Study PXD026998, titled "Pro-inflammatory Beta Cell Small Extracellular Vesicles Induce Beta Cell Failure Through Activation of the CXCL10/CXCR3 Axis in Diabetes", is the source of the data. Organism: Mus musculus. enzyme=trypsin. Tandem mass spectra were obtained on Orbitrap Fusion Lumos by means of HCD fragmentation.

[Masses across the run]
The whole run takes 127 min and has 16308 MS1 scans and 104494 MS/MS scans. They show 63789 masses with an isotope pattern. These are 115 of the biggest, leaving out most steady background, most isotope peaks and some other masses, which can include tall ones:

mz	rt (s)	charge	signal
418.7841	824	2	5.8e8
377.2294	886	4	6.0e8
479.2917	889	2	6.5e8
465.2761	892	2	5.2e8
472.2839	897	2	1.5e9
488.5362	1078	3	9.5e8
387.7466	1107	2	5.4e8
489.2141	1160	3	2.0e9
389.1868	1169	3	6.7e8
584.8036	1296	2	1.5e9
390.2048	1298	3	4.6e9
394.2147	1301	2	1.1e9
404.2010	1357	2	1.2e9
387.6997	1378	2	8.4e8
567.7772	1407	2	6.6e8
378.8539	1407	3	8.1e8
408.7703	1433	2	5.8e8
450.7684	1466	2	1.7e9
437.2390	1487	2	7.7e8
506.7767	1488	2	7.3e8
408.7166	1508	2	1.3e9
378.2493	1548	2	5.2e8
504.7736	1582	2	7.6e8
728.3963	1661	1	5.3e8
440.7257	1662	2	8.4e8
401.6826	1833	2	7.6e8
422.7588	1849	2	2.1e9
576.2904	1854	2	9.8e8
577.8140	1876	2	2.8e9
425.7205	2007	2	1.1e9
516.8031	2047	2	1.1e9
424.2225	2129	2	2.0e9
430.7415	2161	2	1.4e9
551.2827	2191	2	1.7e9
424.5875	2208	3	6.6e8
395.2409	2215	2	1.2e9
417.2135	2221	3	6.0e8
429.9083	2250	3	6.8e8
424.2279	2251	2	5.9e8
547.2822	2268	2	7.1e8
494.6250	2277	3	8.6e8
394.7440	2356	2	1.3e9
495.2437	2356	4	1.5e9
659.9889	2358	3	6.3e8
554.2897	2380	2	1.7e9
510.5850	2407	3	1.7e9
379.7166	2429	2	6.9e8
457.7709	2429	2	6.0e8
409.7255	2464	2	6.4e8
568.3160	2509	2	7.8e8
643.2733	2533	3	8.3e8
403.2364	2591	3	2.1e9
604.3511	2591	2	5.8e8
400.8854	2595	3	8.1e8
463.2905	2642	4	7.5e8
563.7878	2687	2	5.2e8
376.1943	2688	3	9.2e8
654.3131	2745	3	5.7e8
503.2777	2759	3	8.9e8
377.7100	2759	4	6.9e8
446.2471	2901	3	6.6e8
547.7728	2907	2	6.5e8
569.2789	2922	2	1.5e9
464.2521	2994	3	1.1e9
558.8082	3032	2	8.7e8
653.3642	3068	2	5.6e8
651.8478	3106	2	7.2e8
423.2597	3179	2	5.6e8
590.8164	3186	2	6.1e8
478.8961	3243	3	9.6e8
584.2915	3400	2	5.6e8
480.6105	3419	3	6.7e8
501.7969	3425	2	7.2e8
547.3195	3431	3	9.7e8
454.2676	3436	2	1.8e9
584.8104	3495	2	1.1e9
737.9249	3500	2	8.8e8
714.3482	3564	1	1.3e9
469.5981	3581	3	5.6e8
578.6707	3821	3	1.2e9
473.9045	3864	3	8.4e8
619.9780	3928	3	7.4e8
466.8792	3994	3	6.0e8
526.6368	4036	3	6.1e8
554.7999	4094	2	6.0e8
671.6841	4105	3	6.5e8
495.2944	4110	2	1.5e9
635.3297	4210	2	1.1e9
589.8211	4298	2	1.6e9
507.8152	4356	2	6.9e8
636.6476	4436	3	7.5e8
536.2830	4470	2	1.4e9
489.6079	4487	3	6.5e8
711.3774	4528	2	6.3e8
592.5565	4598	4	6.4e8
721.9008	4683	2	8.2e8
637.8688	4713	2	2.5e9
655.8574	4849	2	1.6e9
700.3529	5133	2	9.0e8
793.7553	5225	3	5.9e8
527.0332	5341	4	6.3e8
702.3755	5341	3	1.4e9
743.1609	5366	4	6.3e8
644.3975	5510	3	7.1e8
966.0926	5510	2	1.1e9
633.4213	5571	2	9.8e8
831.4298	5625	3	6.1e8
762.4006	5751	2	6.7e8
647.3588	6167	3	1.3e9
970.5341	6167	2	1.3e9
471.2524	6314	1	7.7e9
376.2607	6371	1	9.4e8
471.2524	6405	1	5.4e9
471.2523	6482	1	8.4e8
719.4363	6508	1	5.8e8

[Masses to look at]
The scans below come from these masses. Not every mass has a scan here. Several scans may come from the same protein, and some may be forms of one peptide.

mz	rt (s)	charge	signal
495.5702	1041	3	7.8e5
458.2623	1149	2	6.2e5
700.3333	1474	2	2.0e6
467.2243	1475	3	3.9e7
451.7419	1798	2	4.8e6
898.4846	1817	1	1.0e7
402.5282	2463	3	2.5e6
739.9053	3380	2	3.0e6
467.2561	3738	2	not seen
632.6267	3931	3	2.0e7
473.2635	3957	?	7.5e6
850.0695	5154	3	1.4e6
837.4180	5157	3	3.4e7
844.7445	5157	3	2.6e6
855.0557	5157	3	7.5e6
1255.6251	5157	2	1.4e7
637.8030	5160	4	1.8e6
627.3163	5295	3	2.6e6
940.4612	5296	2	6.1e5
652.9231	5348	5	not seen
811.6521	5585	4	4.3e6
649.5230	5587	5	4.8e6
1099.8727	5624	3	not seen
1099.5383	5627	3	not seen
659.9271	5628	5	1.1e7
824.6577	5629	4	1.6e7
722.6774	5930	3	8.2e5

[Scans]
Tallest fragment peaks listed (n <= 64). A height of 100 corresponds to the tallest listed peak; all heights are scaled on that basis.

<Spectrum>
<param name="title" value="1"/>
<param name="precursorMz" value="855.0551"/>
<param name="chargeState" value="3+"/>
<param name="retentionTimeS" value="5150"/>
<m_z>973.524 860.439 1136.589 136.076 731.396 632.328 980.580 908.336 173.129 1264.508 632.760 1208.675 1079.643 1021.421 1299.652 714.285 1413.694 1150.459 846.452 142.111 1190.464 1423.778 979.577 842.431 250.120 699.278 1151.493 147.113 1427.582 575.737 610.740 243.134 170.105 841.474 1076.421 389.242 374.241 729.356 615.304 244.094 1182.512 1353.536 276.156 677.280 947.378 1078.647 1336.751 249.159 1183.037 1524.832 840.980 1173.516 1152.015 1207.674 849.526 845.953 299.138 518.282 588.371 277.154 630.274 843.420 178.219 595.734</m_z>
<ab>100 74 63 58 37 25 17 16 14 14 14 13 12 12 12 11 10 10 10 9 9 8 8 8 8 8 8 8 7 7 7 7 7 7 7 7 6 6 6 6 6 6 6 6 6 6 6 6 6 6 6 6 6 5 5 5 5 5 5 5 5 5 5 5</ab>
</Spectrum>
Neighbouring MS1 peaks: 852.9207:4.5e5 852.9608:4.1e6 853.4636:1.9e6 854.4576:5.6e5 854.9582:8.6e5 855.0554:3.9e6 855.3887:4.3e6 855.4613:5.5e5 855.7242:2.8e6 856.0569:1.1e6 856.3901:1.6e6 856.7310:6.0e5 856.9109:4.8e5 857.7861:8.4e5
Ions assigned: 136.08 [imm(Y)], 147.11 [y1], 173.13 [a2], 243.13 [internal LE], 244.09 [internal EN], 249.16 [internal YL-CO], 276.16 [y2], 277.15 [internal YL], 389.24 [y3], 518.28 [y4], 615.30 [y5-NH3], 632.33 [y5], 731.40 [y6], 842.43 [y7-H2O], 843.42 [y7-NH3], 860.44 [y7], 908.34 [b8], 973.52 [y8], 1021.42 [b9], 1136.59 [y9], 1150.46 [b10], 1173.52 [y19-NH3^2], 1264.51 [b11], 1299.65 [y10], 1413.69 [y11], 1427.58 [b12]
Sequences that fit:
1) SIPTVNENLENYYLEVNELEK and an iron(III) ion in place of three protons (+52.911 Da), position not fixed by the fragments	90%

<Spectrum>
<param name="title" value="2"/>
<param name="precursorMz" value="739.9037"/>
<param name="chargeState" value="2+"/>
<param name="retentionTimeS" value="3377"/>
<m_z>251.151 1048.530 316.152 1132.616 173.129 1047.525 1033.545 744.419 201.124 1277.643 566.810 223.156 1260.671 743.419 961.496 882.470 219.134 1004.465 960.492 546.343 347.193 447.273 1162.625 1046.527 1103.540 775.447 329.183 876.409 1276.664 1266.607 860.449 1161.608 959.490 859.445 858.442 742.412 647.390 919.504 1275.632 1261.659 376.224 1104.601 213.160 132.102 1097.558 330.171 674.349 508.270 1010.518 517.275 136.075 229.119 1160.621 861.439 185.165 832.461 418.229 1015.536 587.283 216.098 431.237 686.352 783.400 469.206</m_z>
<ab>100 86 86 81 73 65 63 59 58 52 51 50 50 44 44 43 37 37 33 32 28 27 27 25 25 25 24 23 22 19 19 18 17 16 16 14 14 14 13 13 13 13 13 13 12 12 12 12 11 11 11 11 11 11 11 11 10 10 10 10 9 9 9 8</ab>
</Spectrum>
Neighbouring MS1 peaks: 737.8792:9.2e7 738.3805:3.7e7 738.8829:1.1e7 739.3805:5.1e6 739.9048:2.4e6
Ions assigned: 132.10 [y1], 201.12 [y2-H2O], 216.10 [internal QS], 219.13 [y2], 223.16 [a2], 251.15 [b2], 329.18 [y3-H2O], 330.17 [y3-NH3], 347.19 [y3], 447.27 [b4], 508.27 [b10-H2O^2], 517.28 [b10^2], 546.34 [b5], 566.81 [b11^2], 647.39 [b6], 674.35 [b13^2], 686.35 [y7-H2O], 775.45 [b7], 832.46 [b8], 919.50 [b9], 1015.54 [b10-H2O], 1033.55 [b10], 1132.62 [b11], 1260.67 [b12]
Sequences that fit:
1) HIPVVTQGSNVQSL	99%

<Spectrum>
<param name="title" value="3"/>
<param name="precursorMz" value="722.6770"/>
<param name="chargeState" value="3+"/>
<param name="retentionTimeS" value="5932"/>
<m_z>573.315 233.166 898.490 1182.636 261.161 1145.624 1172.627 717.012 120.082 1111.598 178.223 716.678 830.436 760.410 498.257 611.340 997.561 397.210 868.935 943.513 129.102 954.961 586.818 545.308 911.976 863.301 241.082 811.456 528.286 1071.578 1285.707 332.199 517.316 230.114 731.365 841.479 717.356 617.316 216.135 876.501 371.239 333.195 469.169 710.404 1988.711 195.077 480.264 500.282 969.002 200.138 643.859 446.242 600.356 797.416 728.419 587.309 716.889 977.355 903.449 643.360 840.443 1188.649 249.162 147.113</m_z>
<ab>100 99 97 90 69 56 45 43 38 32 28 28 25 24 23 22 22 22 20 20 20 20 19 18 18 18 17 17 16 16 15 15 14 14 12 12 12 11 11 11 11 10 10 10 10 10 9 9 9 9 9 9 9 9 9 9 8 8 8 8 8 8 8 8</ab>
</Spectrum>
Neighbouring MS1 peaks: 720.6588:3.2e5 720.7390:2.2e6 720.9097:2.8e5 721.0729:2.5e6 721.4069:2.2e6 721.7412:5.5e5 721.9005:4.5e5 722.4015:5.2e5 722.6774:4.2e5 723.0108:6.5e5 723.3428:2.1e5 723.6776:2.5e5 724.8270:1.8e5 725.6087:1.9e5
Ions assigned: 120.08 [imm(F)], 129.10 [y1-H2O], 147.11 [y1], 230.11 [a2], 241.08 [b2-NH3], 333.20 [y2], 469.17 [b5-H2O], 480.26 [y3], 586.82 [y9^2], 617.32 [y4], 643.36 [y10^2], 643.86 [y10^2 iso1], 716.68 [precursor-H2O^3], 716.89 [y11^2], 717.01 [precursor-NH3^3], 731.37 [y5], 760.41 [y12^2], 830.44 [y6], 863.30 [b8-H2O], 868.94 [y14^2], 943.51 [y7], 954.96 [y16^2], 1071.58 [y8], 1172.63 [y9], 1285.71 [y10]
Sequences that fit:
1) QEGDGC[Carbamidomethyl]SFITQLVNHFWK	99%
Protein: E3 ubiquitin-protein ligase UBR4 (Ubr4, A2AN08)

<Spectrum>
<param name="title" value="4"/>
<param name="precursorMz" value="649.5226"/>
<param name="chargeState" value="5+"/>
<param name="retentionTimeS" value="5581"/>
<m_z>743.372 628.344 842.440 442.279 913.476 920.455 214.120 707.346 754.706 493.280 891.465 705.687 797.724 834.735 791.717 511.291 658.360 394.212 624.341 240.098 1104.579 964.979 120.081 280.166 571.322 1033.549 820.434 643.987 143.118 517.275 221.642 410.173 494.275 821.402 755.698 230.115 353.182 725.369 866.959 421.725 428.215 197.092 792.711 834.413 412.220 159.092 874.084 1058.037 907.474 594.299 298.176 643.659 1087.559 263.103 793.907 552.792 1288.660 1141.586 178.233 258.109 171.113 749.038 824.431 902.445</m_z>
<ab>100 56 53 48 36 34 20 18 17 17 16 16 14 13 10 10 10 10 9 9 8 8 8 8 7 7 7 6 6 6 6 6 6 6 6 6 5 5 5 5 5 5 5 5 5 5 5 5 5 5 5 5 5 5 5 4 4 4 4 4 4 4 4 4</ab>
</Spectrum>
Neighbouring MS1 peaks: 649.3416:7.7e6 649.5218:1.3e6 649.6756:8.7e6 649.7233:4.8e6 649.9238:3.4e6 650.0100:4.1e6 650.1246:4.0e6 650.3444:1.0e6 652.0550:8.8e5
Ions assigned: 120.08 [imm(F)], 159.09 [imm(W)], 230.12 [a2], 240.10 [b2-H2O], 258.11 [b2], 353.18 [b3-H2O], 428.22 [b4], 624.34 [b6], 643.66 [y16^3], 643.99 [y16^3 iso1], 705.69 [y17^3], 754.71 [y18^3], 793.91 [y13^2], 797.72 [y19^3], 874.08 [y21^3], 907.47 [y15^2], 964.98 [y16^2], 1058.04 [y17^2]
Sequences that fit:
1) EQLGPVTQEFWDNLEKETASLRQEMHK	90%
Likely co-fragmented peptide: VNPTVFFDIAVDGEPLGR (3+), giving 214.12 [b2], 412.22 [b4], 442.28 [y4], 511.29 [b5], 571.32 [y5], 628.34 [y6], 658.36 [b6], 743.37 [y7], 842.44 [y8], 913.48 [y9], 920.46 [b8], 1033.55 [b9], 1104.58 [b10], 1141.59 [y11], 1288.66 [y12]

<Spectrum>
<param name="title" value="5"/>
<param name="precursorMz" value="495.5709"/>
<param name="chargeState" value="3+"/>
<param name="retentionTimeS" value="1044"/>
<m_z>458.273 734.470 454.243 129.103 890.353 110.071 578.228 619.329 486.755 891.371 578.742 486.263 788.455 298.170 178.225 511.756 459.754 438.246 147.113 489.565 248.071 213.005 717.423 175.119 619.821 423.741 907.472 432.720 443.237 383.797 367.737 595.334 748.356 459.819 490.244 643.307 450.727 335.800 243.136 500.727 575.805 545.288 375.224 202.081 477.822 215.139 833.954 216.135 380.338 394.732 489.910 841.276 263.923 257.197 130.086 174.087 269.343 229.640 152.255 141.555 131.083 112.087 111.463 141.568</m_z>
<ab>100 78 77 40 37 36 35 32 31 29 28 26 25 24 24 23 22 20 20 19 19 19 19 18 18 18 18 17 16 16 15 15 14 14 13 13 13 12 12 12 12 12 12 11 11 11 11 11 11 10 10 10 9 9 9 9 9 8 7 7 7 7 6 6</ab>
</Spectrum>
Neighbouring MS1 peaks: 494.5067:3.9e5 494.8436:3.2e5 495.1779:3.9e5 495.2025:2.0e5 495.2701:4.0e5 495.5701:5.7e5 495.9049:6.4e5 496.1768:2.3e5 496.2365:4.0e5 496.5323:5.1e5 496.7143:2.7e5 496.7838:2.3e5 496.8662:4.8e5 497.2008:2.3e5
Ions assigned: 110.07 [imm(H)], 112.09 [imm(R-NH3)], 175.12 [y1], 229.64 [y4^2], 248.07 [b2], 298.17 [y5^2], 454.24 [y9^2], 458.27 [y4], 489.57 [precursor-H2O^3], 511.76 [y10^2], 575.81 [y11^2], 578.23 [b5], 595.33 [y5], 907.47 [y9]
Sequences that fit:
1) SC[Carbamidomethyl]SKDPSGAHPSVR	99%
Protein: KH domain-containing, RNA-binding, signal transduction-associated protein 1 (Khdrbs1, Q60749)

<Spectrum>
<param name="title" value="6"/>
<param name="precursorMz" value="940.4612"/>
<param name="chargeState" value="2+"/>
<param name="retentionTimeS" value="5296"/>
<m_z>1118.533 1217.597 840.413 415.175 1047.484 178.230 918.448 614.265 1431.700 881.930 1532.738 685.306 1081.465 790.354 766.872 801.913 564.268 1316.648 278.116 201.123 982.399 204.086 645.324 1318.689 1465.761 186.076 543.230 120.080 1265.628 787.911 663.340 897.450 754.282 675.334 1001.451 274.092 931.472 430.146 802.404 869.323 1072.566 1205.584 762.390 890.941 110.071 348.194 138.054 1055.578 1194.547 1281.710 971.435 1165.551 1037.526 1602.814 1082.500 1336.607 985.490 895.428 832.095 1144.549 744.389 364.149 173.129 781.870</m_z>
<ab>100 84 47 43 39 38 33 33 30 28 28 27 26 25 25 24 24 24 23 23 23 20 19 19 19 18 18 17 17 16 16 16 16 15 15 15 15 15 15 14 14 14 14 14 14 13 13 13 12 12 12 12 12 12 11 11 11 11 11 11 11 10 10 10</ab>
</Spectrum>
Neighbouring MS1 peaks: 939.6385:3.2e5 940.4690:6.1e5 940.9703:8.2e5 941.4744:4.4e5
Ions assigned: 110.07 [imm(H)], 120.08 [imm(F)], 173.13 [a2], 201.12 [b2], 278.12 [y2], 348.19 [b3], 364.15 [internal FTD], 415.18 [y3], 564.27 [b5], 645.32 [b6-H2O], 663.34 [b6], 675.33 [y5], 744.39 [b7-H2O], 762.39 [b7], 766.87 [y13^2], 790.35 [y6], 801.91 [b14^2], 840.41 [y14^2], 881.93 [b15^2], 918.45 [y7], 931.47 [precursor-H2O^2], 1047.48 [y8], 1072.57 [b10-H2O], 1118.53 [y9], 1205.58 [b11], 1217.60 [y10], 1316.65 [y11], 1318.69 [b12], 1431.70 [y12], 1465.76 [b13], 1532.74 [y13], 1602.81 [b14]
Sequences that fit:
1) SLFTDVVAEKDLFHC[Carbamidomethyl]V	90%

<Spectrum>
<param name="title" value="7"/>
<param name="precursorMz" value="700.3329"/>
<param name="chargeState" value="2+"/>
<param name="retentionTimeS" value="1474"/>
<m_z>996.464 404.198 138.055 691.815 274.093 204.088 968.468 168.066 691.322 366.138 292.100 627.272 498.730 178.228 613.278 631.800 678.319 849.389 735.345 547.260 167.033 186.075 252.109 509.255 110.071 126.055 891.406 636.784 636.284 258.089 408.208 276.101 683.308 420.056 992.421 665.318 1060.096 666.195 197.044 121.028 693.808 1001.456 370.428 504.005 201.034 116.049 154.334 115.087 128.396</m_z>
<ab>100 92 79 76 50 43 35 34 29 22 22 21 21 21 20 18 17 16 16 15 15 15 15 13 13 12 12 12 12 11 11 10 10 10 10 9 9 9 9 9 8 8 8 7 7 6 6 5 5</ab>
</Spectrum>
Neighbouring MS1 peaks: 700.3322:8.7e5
Ions assigned: 110.07 [imm(H)], 252.11 [b2], 258.09 [internal PC[Carbamidomethyl]], 404.20 [y3], 408.21 [b3], 498.73 [b8^2], 509.26 [b4], 547.26 [b9^2], 627.27 [b10^2], 631.80 [y10^2], 665.32 [y5], 691.32 [precursor-H2O^2], 691.82 [precursor-NH3^2], 735.35 [b6], 849.39 [b7], 891.41 [y7], 968.47 [a8], 996.46 [b8]
Sequences that fit:
1) HNRTPENFPC[Carbamidomethyl]K	99%

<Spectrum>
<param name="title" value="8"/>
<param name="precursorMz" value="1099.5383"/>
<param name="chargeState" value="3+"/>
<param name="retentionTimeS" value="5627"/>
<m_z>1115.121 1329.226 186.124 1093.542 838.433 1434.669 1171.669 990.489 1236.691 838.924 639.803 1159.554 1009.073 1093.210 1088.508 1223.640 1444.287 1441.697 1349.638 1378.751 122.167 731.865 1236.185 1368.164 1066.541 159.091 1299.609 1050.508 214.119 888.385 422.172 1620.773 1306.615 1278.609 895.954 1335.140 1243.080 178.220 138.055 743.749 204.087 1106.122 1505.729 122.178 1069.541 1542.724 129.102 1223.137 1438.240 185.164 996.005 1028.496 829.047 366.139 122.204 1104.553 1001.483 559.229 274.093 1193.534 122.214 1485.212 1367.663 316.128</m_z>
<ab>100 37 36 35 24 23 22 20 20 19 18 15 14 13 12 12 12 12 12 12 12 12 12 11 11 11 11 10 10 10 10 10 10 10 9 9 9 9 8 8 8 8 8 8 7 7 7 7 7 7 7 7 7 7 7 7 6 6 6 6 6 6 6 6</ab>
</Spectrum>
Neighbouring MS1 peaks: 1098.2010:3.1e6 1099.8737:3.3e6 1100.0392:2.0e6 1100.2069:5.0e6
Ions assigned: 129.10 [y1-H2O], 185.16 [a2], 422.17 [y3], 559.23 [y4], 639.80 [b11^2], 838.43 [y15^2], 888.39 [y7], 895.95 [y16^2], 996.01 [b18^2], 1001.48 [y8], 1069.54 [b19^2], 1088.51 [y9], 1093.54 [precursor-H2O^3], 1159.55 [y10], 1223.64 [y22^2], 1278.61 [b11], 1306.62 [y11], 1368.16 [y24^2], 1434.67 [y13], 1438.24 [b26^2], 1441.70 [y25^2], 1485.21 [y26^2], 1542.72 [y27^2]
Sequences that fit:
1) VLDSFC[Carbamidomethyl]EGLKQ[Deamidated]LDDLKGAFASLSELHC[Carbamidomethyl]DK	85%

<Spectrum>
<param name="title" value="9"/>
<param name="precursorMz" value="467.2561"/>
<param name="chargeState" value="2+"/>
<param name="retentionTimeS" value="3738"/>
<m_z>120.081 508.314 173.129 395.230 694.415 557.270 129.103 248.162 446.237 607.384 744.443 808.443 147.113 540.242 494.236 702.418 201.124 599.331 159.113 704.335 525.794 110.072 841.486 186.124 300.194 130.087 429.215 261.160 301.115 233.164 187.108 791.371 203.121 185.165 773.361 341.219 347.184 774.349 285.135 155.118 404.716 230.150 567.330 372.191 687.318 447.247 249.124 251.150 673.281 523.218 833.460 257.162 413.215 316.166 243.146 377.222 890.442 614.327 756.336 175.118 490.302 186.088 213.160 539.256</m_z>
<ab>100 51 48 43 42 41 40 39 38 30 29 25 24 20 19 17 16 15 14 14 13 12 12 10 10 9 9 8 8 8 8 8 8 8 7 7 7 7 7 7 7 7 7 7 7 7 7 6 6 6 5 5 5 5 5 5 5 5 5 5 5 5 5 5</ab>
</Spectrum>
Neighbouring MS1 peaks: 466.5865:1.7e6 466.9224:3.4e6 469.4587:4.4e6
Ions assigned: -
Sequences that fit: no reliable match

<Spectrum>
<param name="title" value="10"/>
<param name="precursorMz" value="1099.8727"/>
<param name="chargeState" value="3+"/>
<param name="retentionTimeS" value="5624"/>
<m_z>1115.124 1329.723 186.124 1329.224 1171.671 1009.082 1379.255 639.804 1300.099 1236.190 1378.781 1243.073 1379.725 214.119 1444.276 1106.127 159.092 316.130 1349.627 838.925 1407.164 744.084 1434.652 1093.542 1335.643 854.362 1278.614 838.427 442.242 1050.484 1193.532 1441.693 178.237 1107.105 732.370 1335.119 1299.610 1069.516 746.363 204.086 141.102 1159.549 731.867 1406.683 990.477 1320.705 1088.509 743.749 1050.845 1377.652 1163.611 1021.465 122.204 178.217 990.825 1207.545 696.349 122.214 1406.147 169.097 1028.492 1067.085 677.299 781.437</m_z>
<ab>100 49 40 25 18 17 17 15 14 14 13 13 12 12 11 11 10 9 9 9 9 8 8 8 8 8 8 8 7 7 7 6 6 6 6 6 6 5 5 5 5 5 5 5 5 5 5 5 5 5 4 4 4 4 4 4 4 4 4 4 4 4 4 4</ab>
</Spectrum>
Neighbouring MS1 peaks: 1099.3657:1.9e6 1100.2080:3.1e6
Ions assigned: 639.80 [b11^2], 696.35 [b12^2], 838.43 [y15^2], 838.93 [y15^2 iso1], 990.48 [y26^3], 1021.47 [b9], 1069.52 [b19^2], 1088.51 [y9], 1093.54 [precursor-H2O^3], 1159.55 [y10], 1278.61 [b11], 1377.65 [y12], 1434.65 [y13], 1441.69 [y25^2]
Sequences that fit:
1) VLDSFC[Carbamidomethyl]EGLKQ[Deamidated]LDDLKGAFASLSELHC[Carbamidomethyl]DK isolated at M+1	80%

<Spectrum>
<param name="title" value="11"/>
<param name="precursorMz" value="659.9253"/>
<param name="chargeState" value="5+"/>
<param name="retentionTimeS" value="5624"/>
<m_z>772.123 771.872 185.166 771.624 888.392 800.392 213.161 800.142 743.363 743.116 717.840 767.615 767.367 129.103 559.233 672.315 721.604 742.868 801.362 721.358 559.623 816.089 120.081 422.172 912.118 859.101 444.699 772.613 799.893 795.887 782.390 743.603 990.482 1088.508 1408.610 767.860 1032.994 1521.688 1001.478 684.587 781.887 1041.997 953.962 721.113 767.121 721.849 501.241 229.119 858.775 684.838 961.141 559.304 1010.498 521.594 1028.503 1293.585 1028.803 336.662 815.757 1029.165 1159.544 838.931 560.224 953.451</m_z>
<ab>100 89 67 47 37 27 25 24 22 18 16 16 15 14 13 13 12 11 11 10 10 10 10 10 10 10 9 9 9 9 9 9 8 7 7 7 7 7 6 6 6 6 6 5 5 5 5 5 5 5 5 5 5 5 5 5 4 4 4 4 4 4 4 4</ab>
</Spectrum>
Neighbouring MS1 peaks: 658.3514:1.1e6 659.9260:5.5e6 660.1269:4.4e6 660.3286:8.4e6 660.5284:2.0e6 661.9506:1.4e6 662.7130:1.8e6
Compared with scan 8, this peptide measures about 1.00 Da lighter. Shared peaks include that scan's y3, y4, y7, y8, y9 and y10.
Ions assigned: 120.08 [imm(F)], 129.10 [y1-H2O], 185.17 [a2], 213.16 [b2], 336.66 [y5^2], 422.17 [y3], 444.70 [y7^2], 501.24 [y8^2], 521.59 [y14^3], 559.23 [y4], 672.32 [y5], 717.84 [y13^2], 781.89 [y14^2], 782.39 [y14^2 iso1], 801.36 [y6], 815.76 [y22^3], 816.09 [y22^3 iso1], 858.78 [y23^3], 888.39 [y7], 912.12 [y24^3], 953.45 [y17^2], 961.14 [y25^3], 1001.48 [y8], 1088.51 [y9], 1159.54 [y10]
Sequences that fit:
1) VLDSFC[Carbamidomethyl]EGLKQLDDLKGAFASLSELHC[Carbamidomethyl]DK	99%

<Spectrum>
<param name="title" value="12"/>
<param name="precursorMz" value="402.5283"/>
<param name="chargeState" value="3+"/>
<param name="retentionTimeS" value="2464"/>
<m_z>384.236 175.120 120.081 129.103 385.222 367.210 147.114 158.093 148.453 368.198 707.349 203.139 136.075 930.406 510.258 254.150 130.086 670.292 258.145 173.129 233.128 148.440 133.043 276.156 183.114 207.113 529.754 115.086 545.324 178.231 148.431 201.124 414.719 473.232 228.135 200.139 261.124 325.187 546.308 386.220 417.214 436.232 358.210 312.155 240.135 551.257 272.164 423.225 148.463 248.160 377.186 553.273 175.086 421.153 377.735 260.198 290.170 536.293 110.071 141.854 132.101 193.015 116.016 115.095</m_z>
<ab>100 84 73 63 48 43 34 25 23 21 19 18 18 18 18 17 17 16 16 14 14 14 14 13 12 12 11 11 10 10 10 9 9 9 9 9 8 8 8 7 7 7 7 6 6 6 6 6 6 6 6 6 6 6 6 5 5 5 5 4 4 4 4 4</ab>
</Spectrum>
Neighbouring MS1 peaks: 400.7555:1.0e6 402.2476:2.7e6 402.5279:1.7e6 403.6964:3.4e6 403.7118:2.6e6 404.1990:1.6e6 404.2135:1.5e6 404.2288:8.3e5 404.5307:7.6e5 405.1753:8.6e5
Ions assigned: 120.08 [imm(F)], 129.10 [y1-H2O], 130.09 [y1-NH3], 133.04 [imm(C(cam))], 136.08 [imm(Y)], 147.11 [y1], 258.15 [y2-H2O], 276.16 [y2], 421.15 [internal PYC[Carbamidomethyl]], 423.23 [y3], 510.26 [y4], 529.75 [y8^2], 536.29 [b4], 670.29 [y5], 930.41 [b7]
Sequences that fit:
1) FKPYC[Carbamidomethyl]SFEK	99%
Protein: E3 ubiquitin-protein ligase UBR4 (Ubr4, A2AN08)

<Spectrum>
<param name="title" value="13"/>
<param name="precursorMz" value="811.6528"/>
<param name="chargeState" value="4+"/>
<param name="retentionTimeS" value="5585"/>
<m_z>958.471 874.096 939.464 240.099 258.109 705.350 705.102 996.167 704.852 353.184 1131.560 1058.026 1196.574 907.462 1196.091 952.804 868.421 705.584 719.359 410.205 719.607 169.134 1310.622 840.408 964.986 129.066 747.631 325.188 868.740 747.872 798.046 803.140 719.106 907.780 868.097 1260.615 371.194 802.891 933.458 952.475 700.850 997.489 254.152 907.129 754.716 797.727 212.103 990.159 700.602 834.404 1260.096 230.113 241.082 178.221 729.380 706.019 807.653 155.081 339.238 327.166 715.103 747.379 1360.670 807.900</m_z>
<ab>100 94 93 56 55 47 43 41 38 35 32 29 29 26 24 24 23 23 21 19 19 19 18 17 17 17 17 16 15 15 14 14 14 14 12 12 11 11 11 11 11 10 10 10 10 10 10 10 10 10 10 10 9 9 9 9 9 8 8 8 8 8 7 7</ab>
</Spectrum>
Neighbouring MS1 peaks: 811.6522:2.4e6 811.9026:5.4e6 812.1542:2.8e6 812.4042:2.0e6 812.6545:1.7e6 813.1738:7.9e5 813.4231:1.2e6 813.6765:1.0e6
The same neutral mass as scan 4, at another charge and at about the same time. The peaks in common include scan 4's b2, y15^2, y16^2, y17^2, y18^3, y19^3 and y21^3.
Ions assigned: 155.08 [internal GP], 230.11 [a2], 240.10 [b2-H2O], 241.08 [b2-NH3], 254.15 [internal GPV], 258.11 [b2], 353.18 [b3-H2O], 371.19 [b3], 410.21 [b4-H2O], 719.11 [y24^4], 719.36 [y24^4 iso1], 719.61 [y24^4 iso2], 729.38 [y12^2], 747.38 [y25^4], 747.63 [y25^4 iso1], 754.72 [y18^3], 797.73 [y19^3], 840.41 [y20^3], 874.10 [y21^3], 907.46 [y15^2], 939.46 [y23^3], 958.47 [y24^3], 964.99 [y16^2], 996.17 [y25^3], 1058.03 [y17^2], 1131.56 [y18^2], 1196.09 [y19^2], 1260.10 [y20^2], 1310.62 [y21^2]
Sequences that fit:
1) EQLGPVTQEFWDNLEKETASLRQEMHK	90%

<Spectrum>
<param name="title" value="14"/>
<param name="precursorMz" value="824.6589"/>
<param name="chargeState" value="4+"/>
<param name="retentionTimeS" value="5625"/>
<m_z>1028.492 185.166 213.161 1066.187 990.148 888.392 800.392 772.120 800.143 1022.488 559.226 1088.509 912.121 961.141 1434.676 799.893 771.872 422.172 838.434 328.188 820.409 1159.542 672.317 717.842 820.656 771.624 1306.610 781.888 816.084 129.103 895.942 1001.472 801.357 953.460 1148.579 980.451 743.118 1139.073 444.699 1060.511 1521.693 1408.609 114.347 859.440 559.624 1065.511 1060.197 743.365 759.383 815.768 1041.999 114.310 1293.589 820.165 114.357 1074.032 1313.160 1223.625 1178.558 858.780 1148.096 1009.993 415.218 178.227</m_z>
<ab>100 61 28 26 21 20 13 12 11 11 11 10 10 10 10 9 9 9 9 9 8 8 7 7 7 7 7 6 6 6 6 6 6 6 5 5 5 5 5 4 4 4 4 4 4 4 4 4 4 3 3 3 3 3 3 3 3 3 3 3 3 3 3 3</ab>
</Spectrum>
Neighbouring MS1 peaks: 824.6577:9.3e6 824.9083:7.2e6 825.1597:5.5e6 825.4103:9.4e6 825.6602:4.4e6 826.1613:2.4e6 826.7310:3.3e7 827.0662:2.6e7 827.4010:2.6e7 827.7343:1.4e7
Same neutral mass as scan 11, at another charge and at about the same time. Shared peaks include scan 11's y9, y10, y13^2, y14^2, y17^2, y23^3, y24^3 and y25^3.
Ions assigned: 129.10 [y1-H2O], 185.17 [a2], 213.16 [b2], 328.19 [b3], 415.22 [b4], 422.17 [y3], 444.70 [y7^2], 559.23 [y4], 672.32 [y5], 717.84 [y13^2], 771.62 [y27^4], 771.87 [y27^4 iso1], 772.12 [y27^4 iso2], 781.89 [y14^2], 799.89 [y28^4], 800.14 [y28^4 iso1], 800.39 [y28^4 iso2], 801.36 [y6], 820.17 [precursor-H2O^4], 820.41 [precursor-NH3^4], 820.66 [precursor-NH3^4 iso1], 838.43 [y15^2], 858.78 [y23^3], 888.39 [y7], 895.94 [y16^2], 912.12 [y24^3], 953.46 [y17^2], 961.14 [y25^3], 990.15 [y26^3], 1001.47 [y8], 1009.99 [y18^2], 1028.49 [y27^3], 1065.51 [y19-NH3^2], 1066.19 [y28^3], 1074.03 [y19^2], 1088.51 [y9], 1139.07 [b21-H2O^2], 1159.54 [y10], 1306.61 [y11], 1434.68 [y13]
Sequences that fit:
1) VLDSFC[Carbamidomethyl]EGLKQLDDLKGAFASLSELHC[Carbamidomethyl]DK	99%

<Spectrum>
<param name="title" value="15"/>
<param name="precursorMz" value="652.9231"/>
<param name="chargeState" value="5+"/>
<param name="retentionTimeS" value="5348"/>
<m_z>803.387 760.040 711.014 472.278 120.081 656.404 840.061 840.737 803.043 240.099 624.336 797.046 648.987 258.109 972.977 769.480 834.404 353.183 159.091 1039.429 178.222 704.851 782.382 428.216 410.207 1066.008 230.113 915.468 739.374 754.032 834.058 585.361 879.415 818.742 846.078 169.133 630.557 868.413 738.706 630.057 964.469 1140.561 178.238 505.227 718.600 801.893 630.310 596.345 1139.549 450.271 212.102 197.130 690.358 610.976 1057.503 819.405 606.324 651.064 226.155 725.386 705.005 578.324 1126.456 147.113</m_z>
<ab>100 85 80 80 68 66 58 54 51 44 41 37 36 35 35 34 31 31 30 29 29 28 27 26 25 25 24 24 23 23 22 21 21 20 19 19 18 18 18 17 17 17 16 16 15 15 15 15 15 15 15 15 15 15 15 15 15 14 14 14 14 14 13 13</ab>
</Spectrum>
Ions assigned: 120.08 [imm(F)], 147.11 [y1], 159.09 [imm(W)], 169.13 [internal PV-CO], 197.13 [internal PV], 230.11 [a2], 240.10 [b2-H2O], 258.11 [b2], 353.18 [b3-H2O], 410.21 [b4-H2O], 428.22 [b4], 596.35 [a6], 606.32 [b6-H2O], 624.34 [b6], 648.99 [y16^3], 711.01 [y17^3], 725.39 [b7], 760.04 [y18^3], 801.89 [y13^2], 803.04 [y19^3], 879.42 [y21^3], 915.47 [y15^2], 964.47 [b9-H2O], 972.98 [y16^2], 1057.50 [y17-NH3^2], 1066.01 [y17^2], 1139.55 [y18^2]
Sequences that fit:
1) EQLGPVTQEFWDNLEKETASLRQEM[Oxidation]HK isolated at M+1	90%

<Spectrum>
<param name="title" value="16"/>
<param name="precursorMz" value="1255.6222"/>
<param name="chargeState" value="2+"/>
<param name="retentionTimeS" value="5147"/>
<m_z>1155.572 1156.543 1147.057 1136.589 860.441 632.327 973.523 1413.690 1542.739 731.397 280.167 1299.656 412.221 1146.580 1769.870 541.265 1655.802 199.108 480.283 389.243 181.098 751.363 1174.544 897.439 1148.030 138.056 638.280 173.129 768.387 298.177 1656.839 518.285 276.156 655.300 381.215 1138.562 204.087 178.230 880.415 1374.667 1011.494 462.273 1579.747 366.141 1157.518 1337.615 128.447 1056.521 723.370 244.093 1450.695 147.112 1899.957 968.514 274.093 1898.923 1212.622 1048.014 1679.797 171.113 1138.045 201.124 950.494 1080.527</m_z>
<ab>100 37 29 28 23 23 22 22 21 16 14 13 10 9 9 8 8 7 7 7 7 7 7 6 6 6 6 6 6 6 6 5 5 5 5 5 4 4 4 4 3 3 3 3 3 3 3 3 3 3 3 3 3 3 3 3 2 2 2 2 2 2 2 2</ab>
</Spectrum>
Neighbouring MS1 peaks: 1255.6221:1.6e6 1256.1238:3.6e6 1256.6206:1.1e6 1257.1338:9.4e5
Relative to scan 1, the neutral mass is about 52.91 Da lighter. Recurring here: that scan's y4, y5, y6, y7, y8, y9, y10 and y11. Shifted by that mass: scan 1's b9 to 968.51, b12 to 1374.67.
Ions assigned: 147.11 [y1], 171.11 [internal PT-CO], 173.13 [a2], 181.10 [internal PT-H2O], 199.11 [internal PT], 201.12 [b2], 244.09 [internal NE], 276.16 [y2], 280.17 [b3-H2O], 298.18 [b3], 381.22 [b4-H2O], 389.24 [y3], 412.22 [internal PTVN], 480.28 [b5-H2O], 518.29 [y4], 541.27 [internal PTVNE], 632.33 [y5], 723.37 [b7-H2O], 731.40 [y6], 860.44 [y7], 950.49 [b9-H2O], 968.51 [b9], 973.52 [y8], 1048.01 [y17-NH3^2], 1056.52 [y17^2], 1080.53 [b10-NH3], 1136.59 [y9], 1147.06 [y19-NH3^2], 1155.57 [y19^2], 1299.66 [y10], 1374.67 [b12], 1413.69 [y11], 1542.74 [y12], 1769.87 [y14], 1898.92 [y15]
Sequences that fit:
1) SIPTVNENLENYYLEVNELEK	99%

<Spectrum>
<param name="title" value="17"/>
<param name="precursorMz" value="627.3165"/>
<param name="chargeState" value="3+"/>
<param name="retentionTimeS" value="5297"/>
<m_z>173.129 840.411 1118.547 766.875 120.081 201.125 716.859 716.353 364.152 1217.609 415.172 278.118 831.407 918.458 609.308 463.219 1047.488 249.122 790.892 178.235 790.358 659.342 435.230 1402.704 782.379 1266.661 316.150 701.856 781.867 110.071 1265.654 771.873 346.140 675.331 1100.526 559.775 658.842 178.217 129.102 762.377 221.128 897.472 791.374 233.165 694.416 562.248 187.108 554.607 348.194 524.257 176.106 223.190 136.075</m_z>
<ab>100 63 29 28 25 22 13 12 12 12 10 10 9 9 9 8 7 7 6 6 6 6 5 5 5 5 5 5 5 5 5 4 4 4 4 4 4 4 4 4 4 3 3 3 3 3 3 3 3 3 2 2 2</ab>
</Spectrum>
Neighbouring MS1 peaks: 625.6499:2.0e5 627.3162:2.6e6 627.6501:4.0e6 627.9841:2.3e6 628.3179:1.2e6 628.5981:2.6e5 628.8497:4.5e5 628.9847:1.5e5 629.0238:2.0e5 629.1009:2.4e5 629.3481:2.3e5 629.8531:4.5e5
The same neutral mass as scan 6, in a different charge state and at about the same time. Recurring here: scan 6's y5, y6, y7, y8, y9, y10, y13^2 and y14^2.
Ions assigned: 110.07 [imm(H)], 120.08 [imm(F)], 173.13 [a2], 201.13 [b2], 221.13 [internal FT-CO], 249.12 [internal FT], 278.12 [y2], 316.15 [internal TDV], 346.14 [internal FTD-H2O], 348.19 [b3], 364.15 [internal FTD], 415.17 [y3], 463.22 [internal FTDV], 524.26 [y8^2], 559.78 [y9^2], 562.25 [y4], 609.31 [y10^2], 658.84 [y11^2], 659.34 [y11^2 iso1], 675.33 [y5], 716.35 [y12^2], 716.86 [y12^2 iso1], 766.88 [y13^2], 790.36 [y6], 831.41 [y14-H2O^2], 840.41 [y14^2], 918.46 [y7], 1047.49 [y8], 1100.53 [y9-H2O], 1118.55 [y9], 1217.61 [y10]
Sequences that fit:
1) SLFTDVVAEKDLFHC[Carbamidomethyl]V	99%

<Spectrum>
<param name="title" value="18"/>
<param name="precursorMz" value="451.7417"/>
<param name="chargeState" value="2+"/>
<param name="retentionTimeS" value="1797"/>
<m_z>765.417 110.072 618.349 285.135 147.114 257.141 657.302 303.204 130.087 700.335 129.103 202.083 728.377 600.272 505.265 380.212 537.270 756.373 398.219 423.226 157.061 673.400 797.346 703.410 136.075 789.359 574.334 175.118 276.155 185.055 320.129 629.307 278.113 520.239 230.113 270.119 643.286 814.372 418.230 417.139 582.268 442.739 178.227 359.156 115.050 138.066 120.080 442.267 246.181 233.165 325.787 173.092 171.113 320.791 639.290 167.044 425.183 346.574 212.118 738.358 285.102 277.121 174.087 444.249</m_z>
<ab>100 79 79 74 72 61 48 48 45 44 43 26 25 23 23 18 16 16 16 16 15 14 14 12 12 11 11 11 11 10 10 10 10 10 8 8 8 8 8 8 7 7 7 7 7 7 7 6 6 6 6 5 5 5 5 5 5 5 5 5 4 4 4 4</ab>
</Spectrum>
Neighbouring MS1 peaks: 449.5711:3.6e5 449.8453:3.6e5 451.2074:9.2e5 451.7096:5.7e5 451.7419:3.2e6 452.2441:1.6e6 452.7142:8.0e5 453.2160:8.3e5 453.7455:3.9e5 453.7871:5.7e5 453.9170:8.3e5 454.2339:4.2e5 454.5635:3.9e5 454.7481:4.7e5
Ions assigned: 110.07 [imm(H)], 120.08 [imm(F)], 129.10 [y1-H2O], 130.09 [y1-NH3], 147.11 [y1], 246.18 [y2], 257.14 [a2], 285.14 [b2], 303.20 [y3], 359.16 [internal SDGV], 380.21 [b3-H2O], 398.22 [b3], 418.23 [y4], 442.74 [precursor-H2O^2], 505.27 [y5], 582.27 [b5-H2O], 618.35 [y6], 629.31 [a6], 639.29 [b6-H2O], 657.30 [b6], 728.38 [a7], 738.36 [b7-H2O], 756.37 [b7], 765.42 [y7]
Sequences that fit:
1) HFISDGVK	99%

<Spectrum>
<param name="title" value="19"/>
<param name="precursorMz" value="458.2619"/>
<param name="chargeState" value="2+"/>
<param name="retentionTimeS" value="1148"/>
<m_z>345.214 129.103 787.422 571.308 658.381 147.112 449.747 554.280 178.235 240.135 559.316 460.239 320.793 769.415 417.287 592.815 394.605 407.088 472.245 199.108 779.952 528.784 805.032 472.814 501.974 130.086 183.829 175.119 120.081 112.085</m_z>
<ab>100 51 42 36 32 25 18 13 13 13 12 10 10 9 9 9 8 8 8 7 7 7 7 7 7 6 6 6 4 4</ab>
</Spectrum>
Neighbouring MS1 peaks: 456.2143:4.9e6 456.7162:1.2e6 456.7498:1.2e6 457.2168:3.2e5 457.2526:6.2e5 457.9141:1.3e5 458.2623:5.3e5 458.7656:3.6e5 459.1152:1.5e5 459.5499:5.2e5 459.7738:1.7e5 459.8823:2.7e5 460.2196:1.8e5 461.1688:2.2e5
Ions assigned: 129.10 [y1-H2O], 130.09 [y1-NH3], 147.11 [y1], 199.11 [internal PT], 240.14 [b2-H2O], 345.21 [y3], 449.75 [precursor-NH3^2], 460.24 [y4], 554.28 [b5-NH3], 559.32 [y5], 571.31 [b5], 658.38 [y6], 769.42 [b7], 787.42 [y7]
Sequences that fit:
1) KEVVDPTK	99%

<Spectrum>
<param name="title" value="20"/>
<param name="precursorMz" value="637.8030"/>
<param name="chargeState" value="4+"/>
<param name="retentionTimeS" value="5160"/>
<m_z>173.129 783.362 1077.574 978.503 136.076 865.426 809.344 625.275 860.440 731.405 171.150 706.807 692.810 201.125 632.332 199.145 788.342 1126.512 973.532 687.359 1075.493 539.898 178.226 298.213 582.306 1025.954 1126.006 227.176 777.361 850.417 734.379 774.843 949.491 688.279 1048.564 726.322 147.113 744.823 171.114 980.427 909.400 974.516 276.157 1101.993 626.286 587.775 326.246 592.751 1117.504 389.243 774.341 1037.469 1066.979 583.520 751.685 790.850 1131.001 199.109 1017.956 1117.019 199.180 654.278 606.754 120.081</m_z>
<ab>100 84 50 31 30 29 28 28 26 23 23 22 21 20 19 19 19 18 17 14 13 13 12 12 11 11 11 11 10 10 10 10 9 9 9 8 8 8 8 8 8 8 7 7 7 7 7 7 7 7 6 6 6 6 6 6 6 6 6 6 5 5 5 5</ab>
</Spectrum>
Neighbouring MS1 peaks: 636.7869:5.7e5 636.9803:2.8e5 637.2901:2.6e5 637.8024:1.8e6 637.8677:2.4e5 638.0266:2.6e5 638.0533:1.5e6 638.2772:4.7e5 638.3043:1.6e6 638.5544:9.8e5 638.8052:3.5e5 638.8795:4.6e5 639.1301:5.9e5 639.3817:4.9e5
Ions assigned: -
Sequences that fit: unidentified

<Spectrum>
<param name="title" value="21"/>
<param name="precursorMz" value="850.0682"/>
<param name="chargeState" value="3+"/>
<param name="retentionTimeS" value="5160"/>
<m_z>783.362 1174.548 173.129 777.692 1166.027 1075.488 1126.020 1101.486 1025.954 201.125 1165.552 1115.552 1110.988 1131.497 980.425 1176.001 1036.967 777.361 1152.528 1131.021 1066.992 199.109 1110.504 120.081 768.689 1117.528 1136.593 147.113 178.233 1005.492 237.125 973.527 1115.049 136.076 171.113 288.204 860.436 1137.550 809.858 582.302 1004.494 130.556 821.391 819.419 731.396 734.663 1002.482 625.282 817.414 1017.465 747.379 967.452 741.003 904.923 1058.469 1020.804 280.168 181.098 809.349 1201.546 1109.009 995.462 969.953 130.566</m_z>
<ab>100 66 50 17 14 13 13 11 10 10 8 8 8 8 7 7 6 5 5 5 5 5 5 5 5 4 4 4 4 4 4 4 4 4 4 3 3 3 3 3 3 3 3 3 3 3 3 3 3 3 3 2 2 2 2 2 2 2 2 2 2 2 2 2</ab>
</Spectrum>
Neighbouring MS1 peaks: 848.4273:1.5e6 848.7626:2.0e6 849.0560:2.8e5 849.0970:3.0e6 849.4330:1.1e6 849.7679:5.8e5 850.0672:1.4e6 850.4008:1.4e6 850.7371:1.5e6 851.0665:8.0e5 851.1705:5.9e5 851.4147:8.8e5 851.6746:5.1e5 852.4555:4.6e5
Ions assigned: 136.08 [imm(Y)], 147.11 [y1], 173.13 [a2], 201.13 [b2], 280.17 [b3-H2O], 731.40 [y6], 783.36 [y19^3], 860.44 [y7], 973.53 [y8], 1025.95 [y16^2], 1066.99 [y17-NH3^2], 1075.49 [y17^2], 1126.02 [y18^2], 1136.59 [y9], 1165.55 [y19-H2O^2], 1166.03 [y19-NH3^2], 1174.55 [y19^2]
Sequences that fit:
1) SIPTVNENLENYYLEVNELEK and a calcium ion in place of two protons (+37.947 Da), position not fixed by the fragments	40%

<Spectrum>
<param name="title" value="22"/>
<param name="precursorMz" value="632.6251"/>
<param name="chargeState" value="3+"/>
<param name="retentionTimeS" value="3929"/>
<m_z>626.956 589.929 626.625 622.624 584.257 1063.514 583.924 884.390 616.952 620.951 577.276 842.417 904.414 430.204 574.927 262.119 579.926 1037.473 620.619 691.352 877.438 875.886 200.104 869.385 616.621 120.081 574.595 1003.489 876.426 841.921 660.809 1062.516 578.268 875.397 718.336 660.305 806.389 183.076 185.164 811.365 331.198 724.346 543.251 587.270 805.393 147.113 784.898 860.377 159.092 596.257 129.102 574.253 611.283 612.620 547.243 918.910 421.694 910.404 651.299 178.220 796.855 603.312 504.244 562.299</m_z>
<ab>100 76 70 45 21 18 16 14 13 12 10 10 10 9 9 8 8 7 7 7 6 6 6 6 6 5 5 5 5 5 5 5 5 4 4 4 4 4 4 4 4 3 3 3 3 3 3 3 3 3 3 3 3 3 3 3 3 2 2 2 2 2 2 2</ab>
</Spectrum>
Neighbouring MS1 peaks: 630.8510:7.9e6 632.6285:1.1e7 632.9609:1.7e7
Ions assigned: -
Sequences that fit: unidentified

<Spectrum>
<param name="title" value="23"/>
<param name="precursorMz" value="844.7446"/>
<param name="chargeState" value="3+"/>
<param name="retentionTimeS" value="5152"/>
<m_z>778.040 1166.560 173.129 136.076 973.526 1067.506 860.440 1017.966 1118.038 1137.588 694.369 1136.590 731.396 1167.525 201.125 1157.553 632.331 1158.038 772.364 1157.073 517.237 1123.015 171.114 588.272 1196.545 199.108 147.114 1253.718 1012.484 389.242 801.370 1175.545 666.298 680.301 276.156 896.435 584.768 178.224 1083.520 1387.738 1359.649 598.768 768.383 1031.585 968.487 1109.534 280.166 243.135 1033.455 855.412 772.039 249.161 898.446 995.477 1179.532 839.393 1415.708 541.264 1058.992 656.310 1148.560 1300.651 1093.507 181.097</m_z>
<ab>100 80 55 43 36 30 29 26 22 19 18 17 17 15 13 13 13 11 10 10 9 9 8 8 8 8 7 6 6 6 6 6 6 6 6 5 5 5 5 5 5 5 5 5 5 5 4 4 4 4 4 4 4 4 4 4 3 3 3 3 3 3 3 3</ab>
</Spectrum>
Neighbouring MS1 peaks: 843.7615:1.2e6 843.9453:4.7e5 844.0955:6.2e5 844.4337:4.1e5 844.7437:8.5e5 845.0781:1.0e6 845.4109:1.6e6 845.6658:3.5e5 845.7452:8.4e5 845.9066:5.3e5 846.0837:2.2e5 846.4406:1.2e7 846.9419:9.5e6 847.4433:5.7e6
Relative to scan 16, this peptide measures about 21.98 Da heavier. Shared peaks include scan 16's y1, y2, y3, y5, y6, y7, y8 and y9. Shifted by that mass, divided by the ion's charge: that scan's y17^2 to 1067.51, y19^2 to 1166.56.
Ions assigned: 136.08 [imm(Y)], 147.11 [y1], 171.11 [internal PT-CO], 173.13 [a2], 181.10 [internal PT-H2O], 199.11 [internal PT], 201.13 [b2], 243.14 [internal LE], 276.16 [y2], 280.17 [b3-H2O], 389.24 [y3], 541.26 [internal PTVNE], 632.33 [y5], 731.40 [y6], 778.04 [y19^3], 860.44 [y7], 896.44 [y14^2], 973.53 [y8], 1017.97 [y16^2], 1058.99 [y17-NH3^2], 1067.51 [y17^2], 1109.53 [y18-NH3^2], 1118.04 [y18^2], 1136.59 [y9], 1137.59 [y9 iso1], 1157.55 [y19-H2O^2], 1158.04 [y19-NH3^2], 1166.56 [y19^2]
Sequences that fit:
1) SIPTVNENLENYYLEVNELEK plus a sodium ion in place of a proton (+21.982 Da), site not determined	90%

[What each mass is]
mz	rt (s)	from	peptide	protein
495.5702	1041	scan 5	SC[Carbamidomethyl]SKDPSGAHPSVR	Khdrbs1
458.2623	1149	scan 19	KEVVDPTK	-
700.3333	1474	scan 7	HNRTPENFPC[Carbamidomethyl]K	-
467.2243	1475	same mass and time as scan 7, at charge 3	HNRTPENFPC[Carbamidomethyl]K	-
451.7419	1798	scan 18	HFISDGVK	-
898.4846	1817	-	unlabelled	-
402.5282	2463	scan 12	FKPYC[Carbamidomethyl]SFEK	Ubr4
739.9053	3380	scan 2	HIPVVTQGSNVQSL	-
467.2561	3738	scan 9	unlabelled	-
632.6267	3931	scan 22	unlabelled	-
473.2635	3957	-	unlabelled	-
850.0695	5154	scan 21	SIPTVNENLENYYLEVNELEK and a calcium ion in place of two protons (+37.947 Da), position not fixed by the fragments (only a guess)	-
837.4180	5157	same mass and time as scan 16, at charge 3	SIPTVNENLENYYLEVNELEK	-
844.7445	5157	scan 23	SIPTVNENLENYYLEVNELEK, carrying a sodium ion in place of a proton (+21.982 Da) at an undetermined site	-
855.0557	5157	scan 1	SIPTVNENLENYYLEVNELEK + an iron(III) ion in place of three protons (+52.911 Da) (site open)	-
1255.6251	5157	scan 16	SIPTVNENLENYYLEVNELEK	-
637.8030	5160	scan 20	unlabelled	-
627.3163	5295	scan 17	SLFTDVVAEKDLFHC[Carbamidomethyl]V	-
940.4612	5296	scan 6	SLFTDVVAEKDLFHC[Carbamidomethyl]V	-
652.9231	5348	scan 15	EQLGPVTQEFWDNLEKETASLRQEM[Oxidation]HK isolated at M+1	-
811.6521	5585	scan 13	EQLGPVTQEFWDNLEKETASLRQEMHK	-
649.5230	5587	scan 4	EQLGPVTQEFWDNLEKETASLRQEMHK	-
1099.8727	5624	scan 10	VLDSFC[Carbamidomethyl]EGLKQ[Deamidated]LDDLKGAFASLSELHC[Carbamidomethyl]DK isolated at M+1 (uncertain)	-
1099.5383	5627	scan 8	VLDSFC[Carbamidomethyl]EGLKQ[Deamidated]LDDLKGAFASLSELHC[Carbamidomethyl]DK	-
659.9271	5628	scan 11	VLDSFC[Carbamidomethyl]EGLKQLDDLKGAFASLSELHC[Carbamidomethyl]DK	-
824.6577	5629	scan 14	VLDSFC[Carbamidomethyl]EGLKQLDDLKGAFASLSELHC[Carbamidomethyl]DK	-
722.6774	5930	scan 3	QEGDGC[Carbamidomethyl]SFITQLVNHFWK	Ubr4

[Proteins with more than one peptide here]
- Scans 3 and 12: 2 peptides of E3 ubiquitin-protein ligase UBR4 (Ubr4, A2AN08). These scans cover residues 2611-2628 and 4635-4643 of its 5180 residues.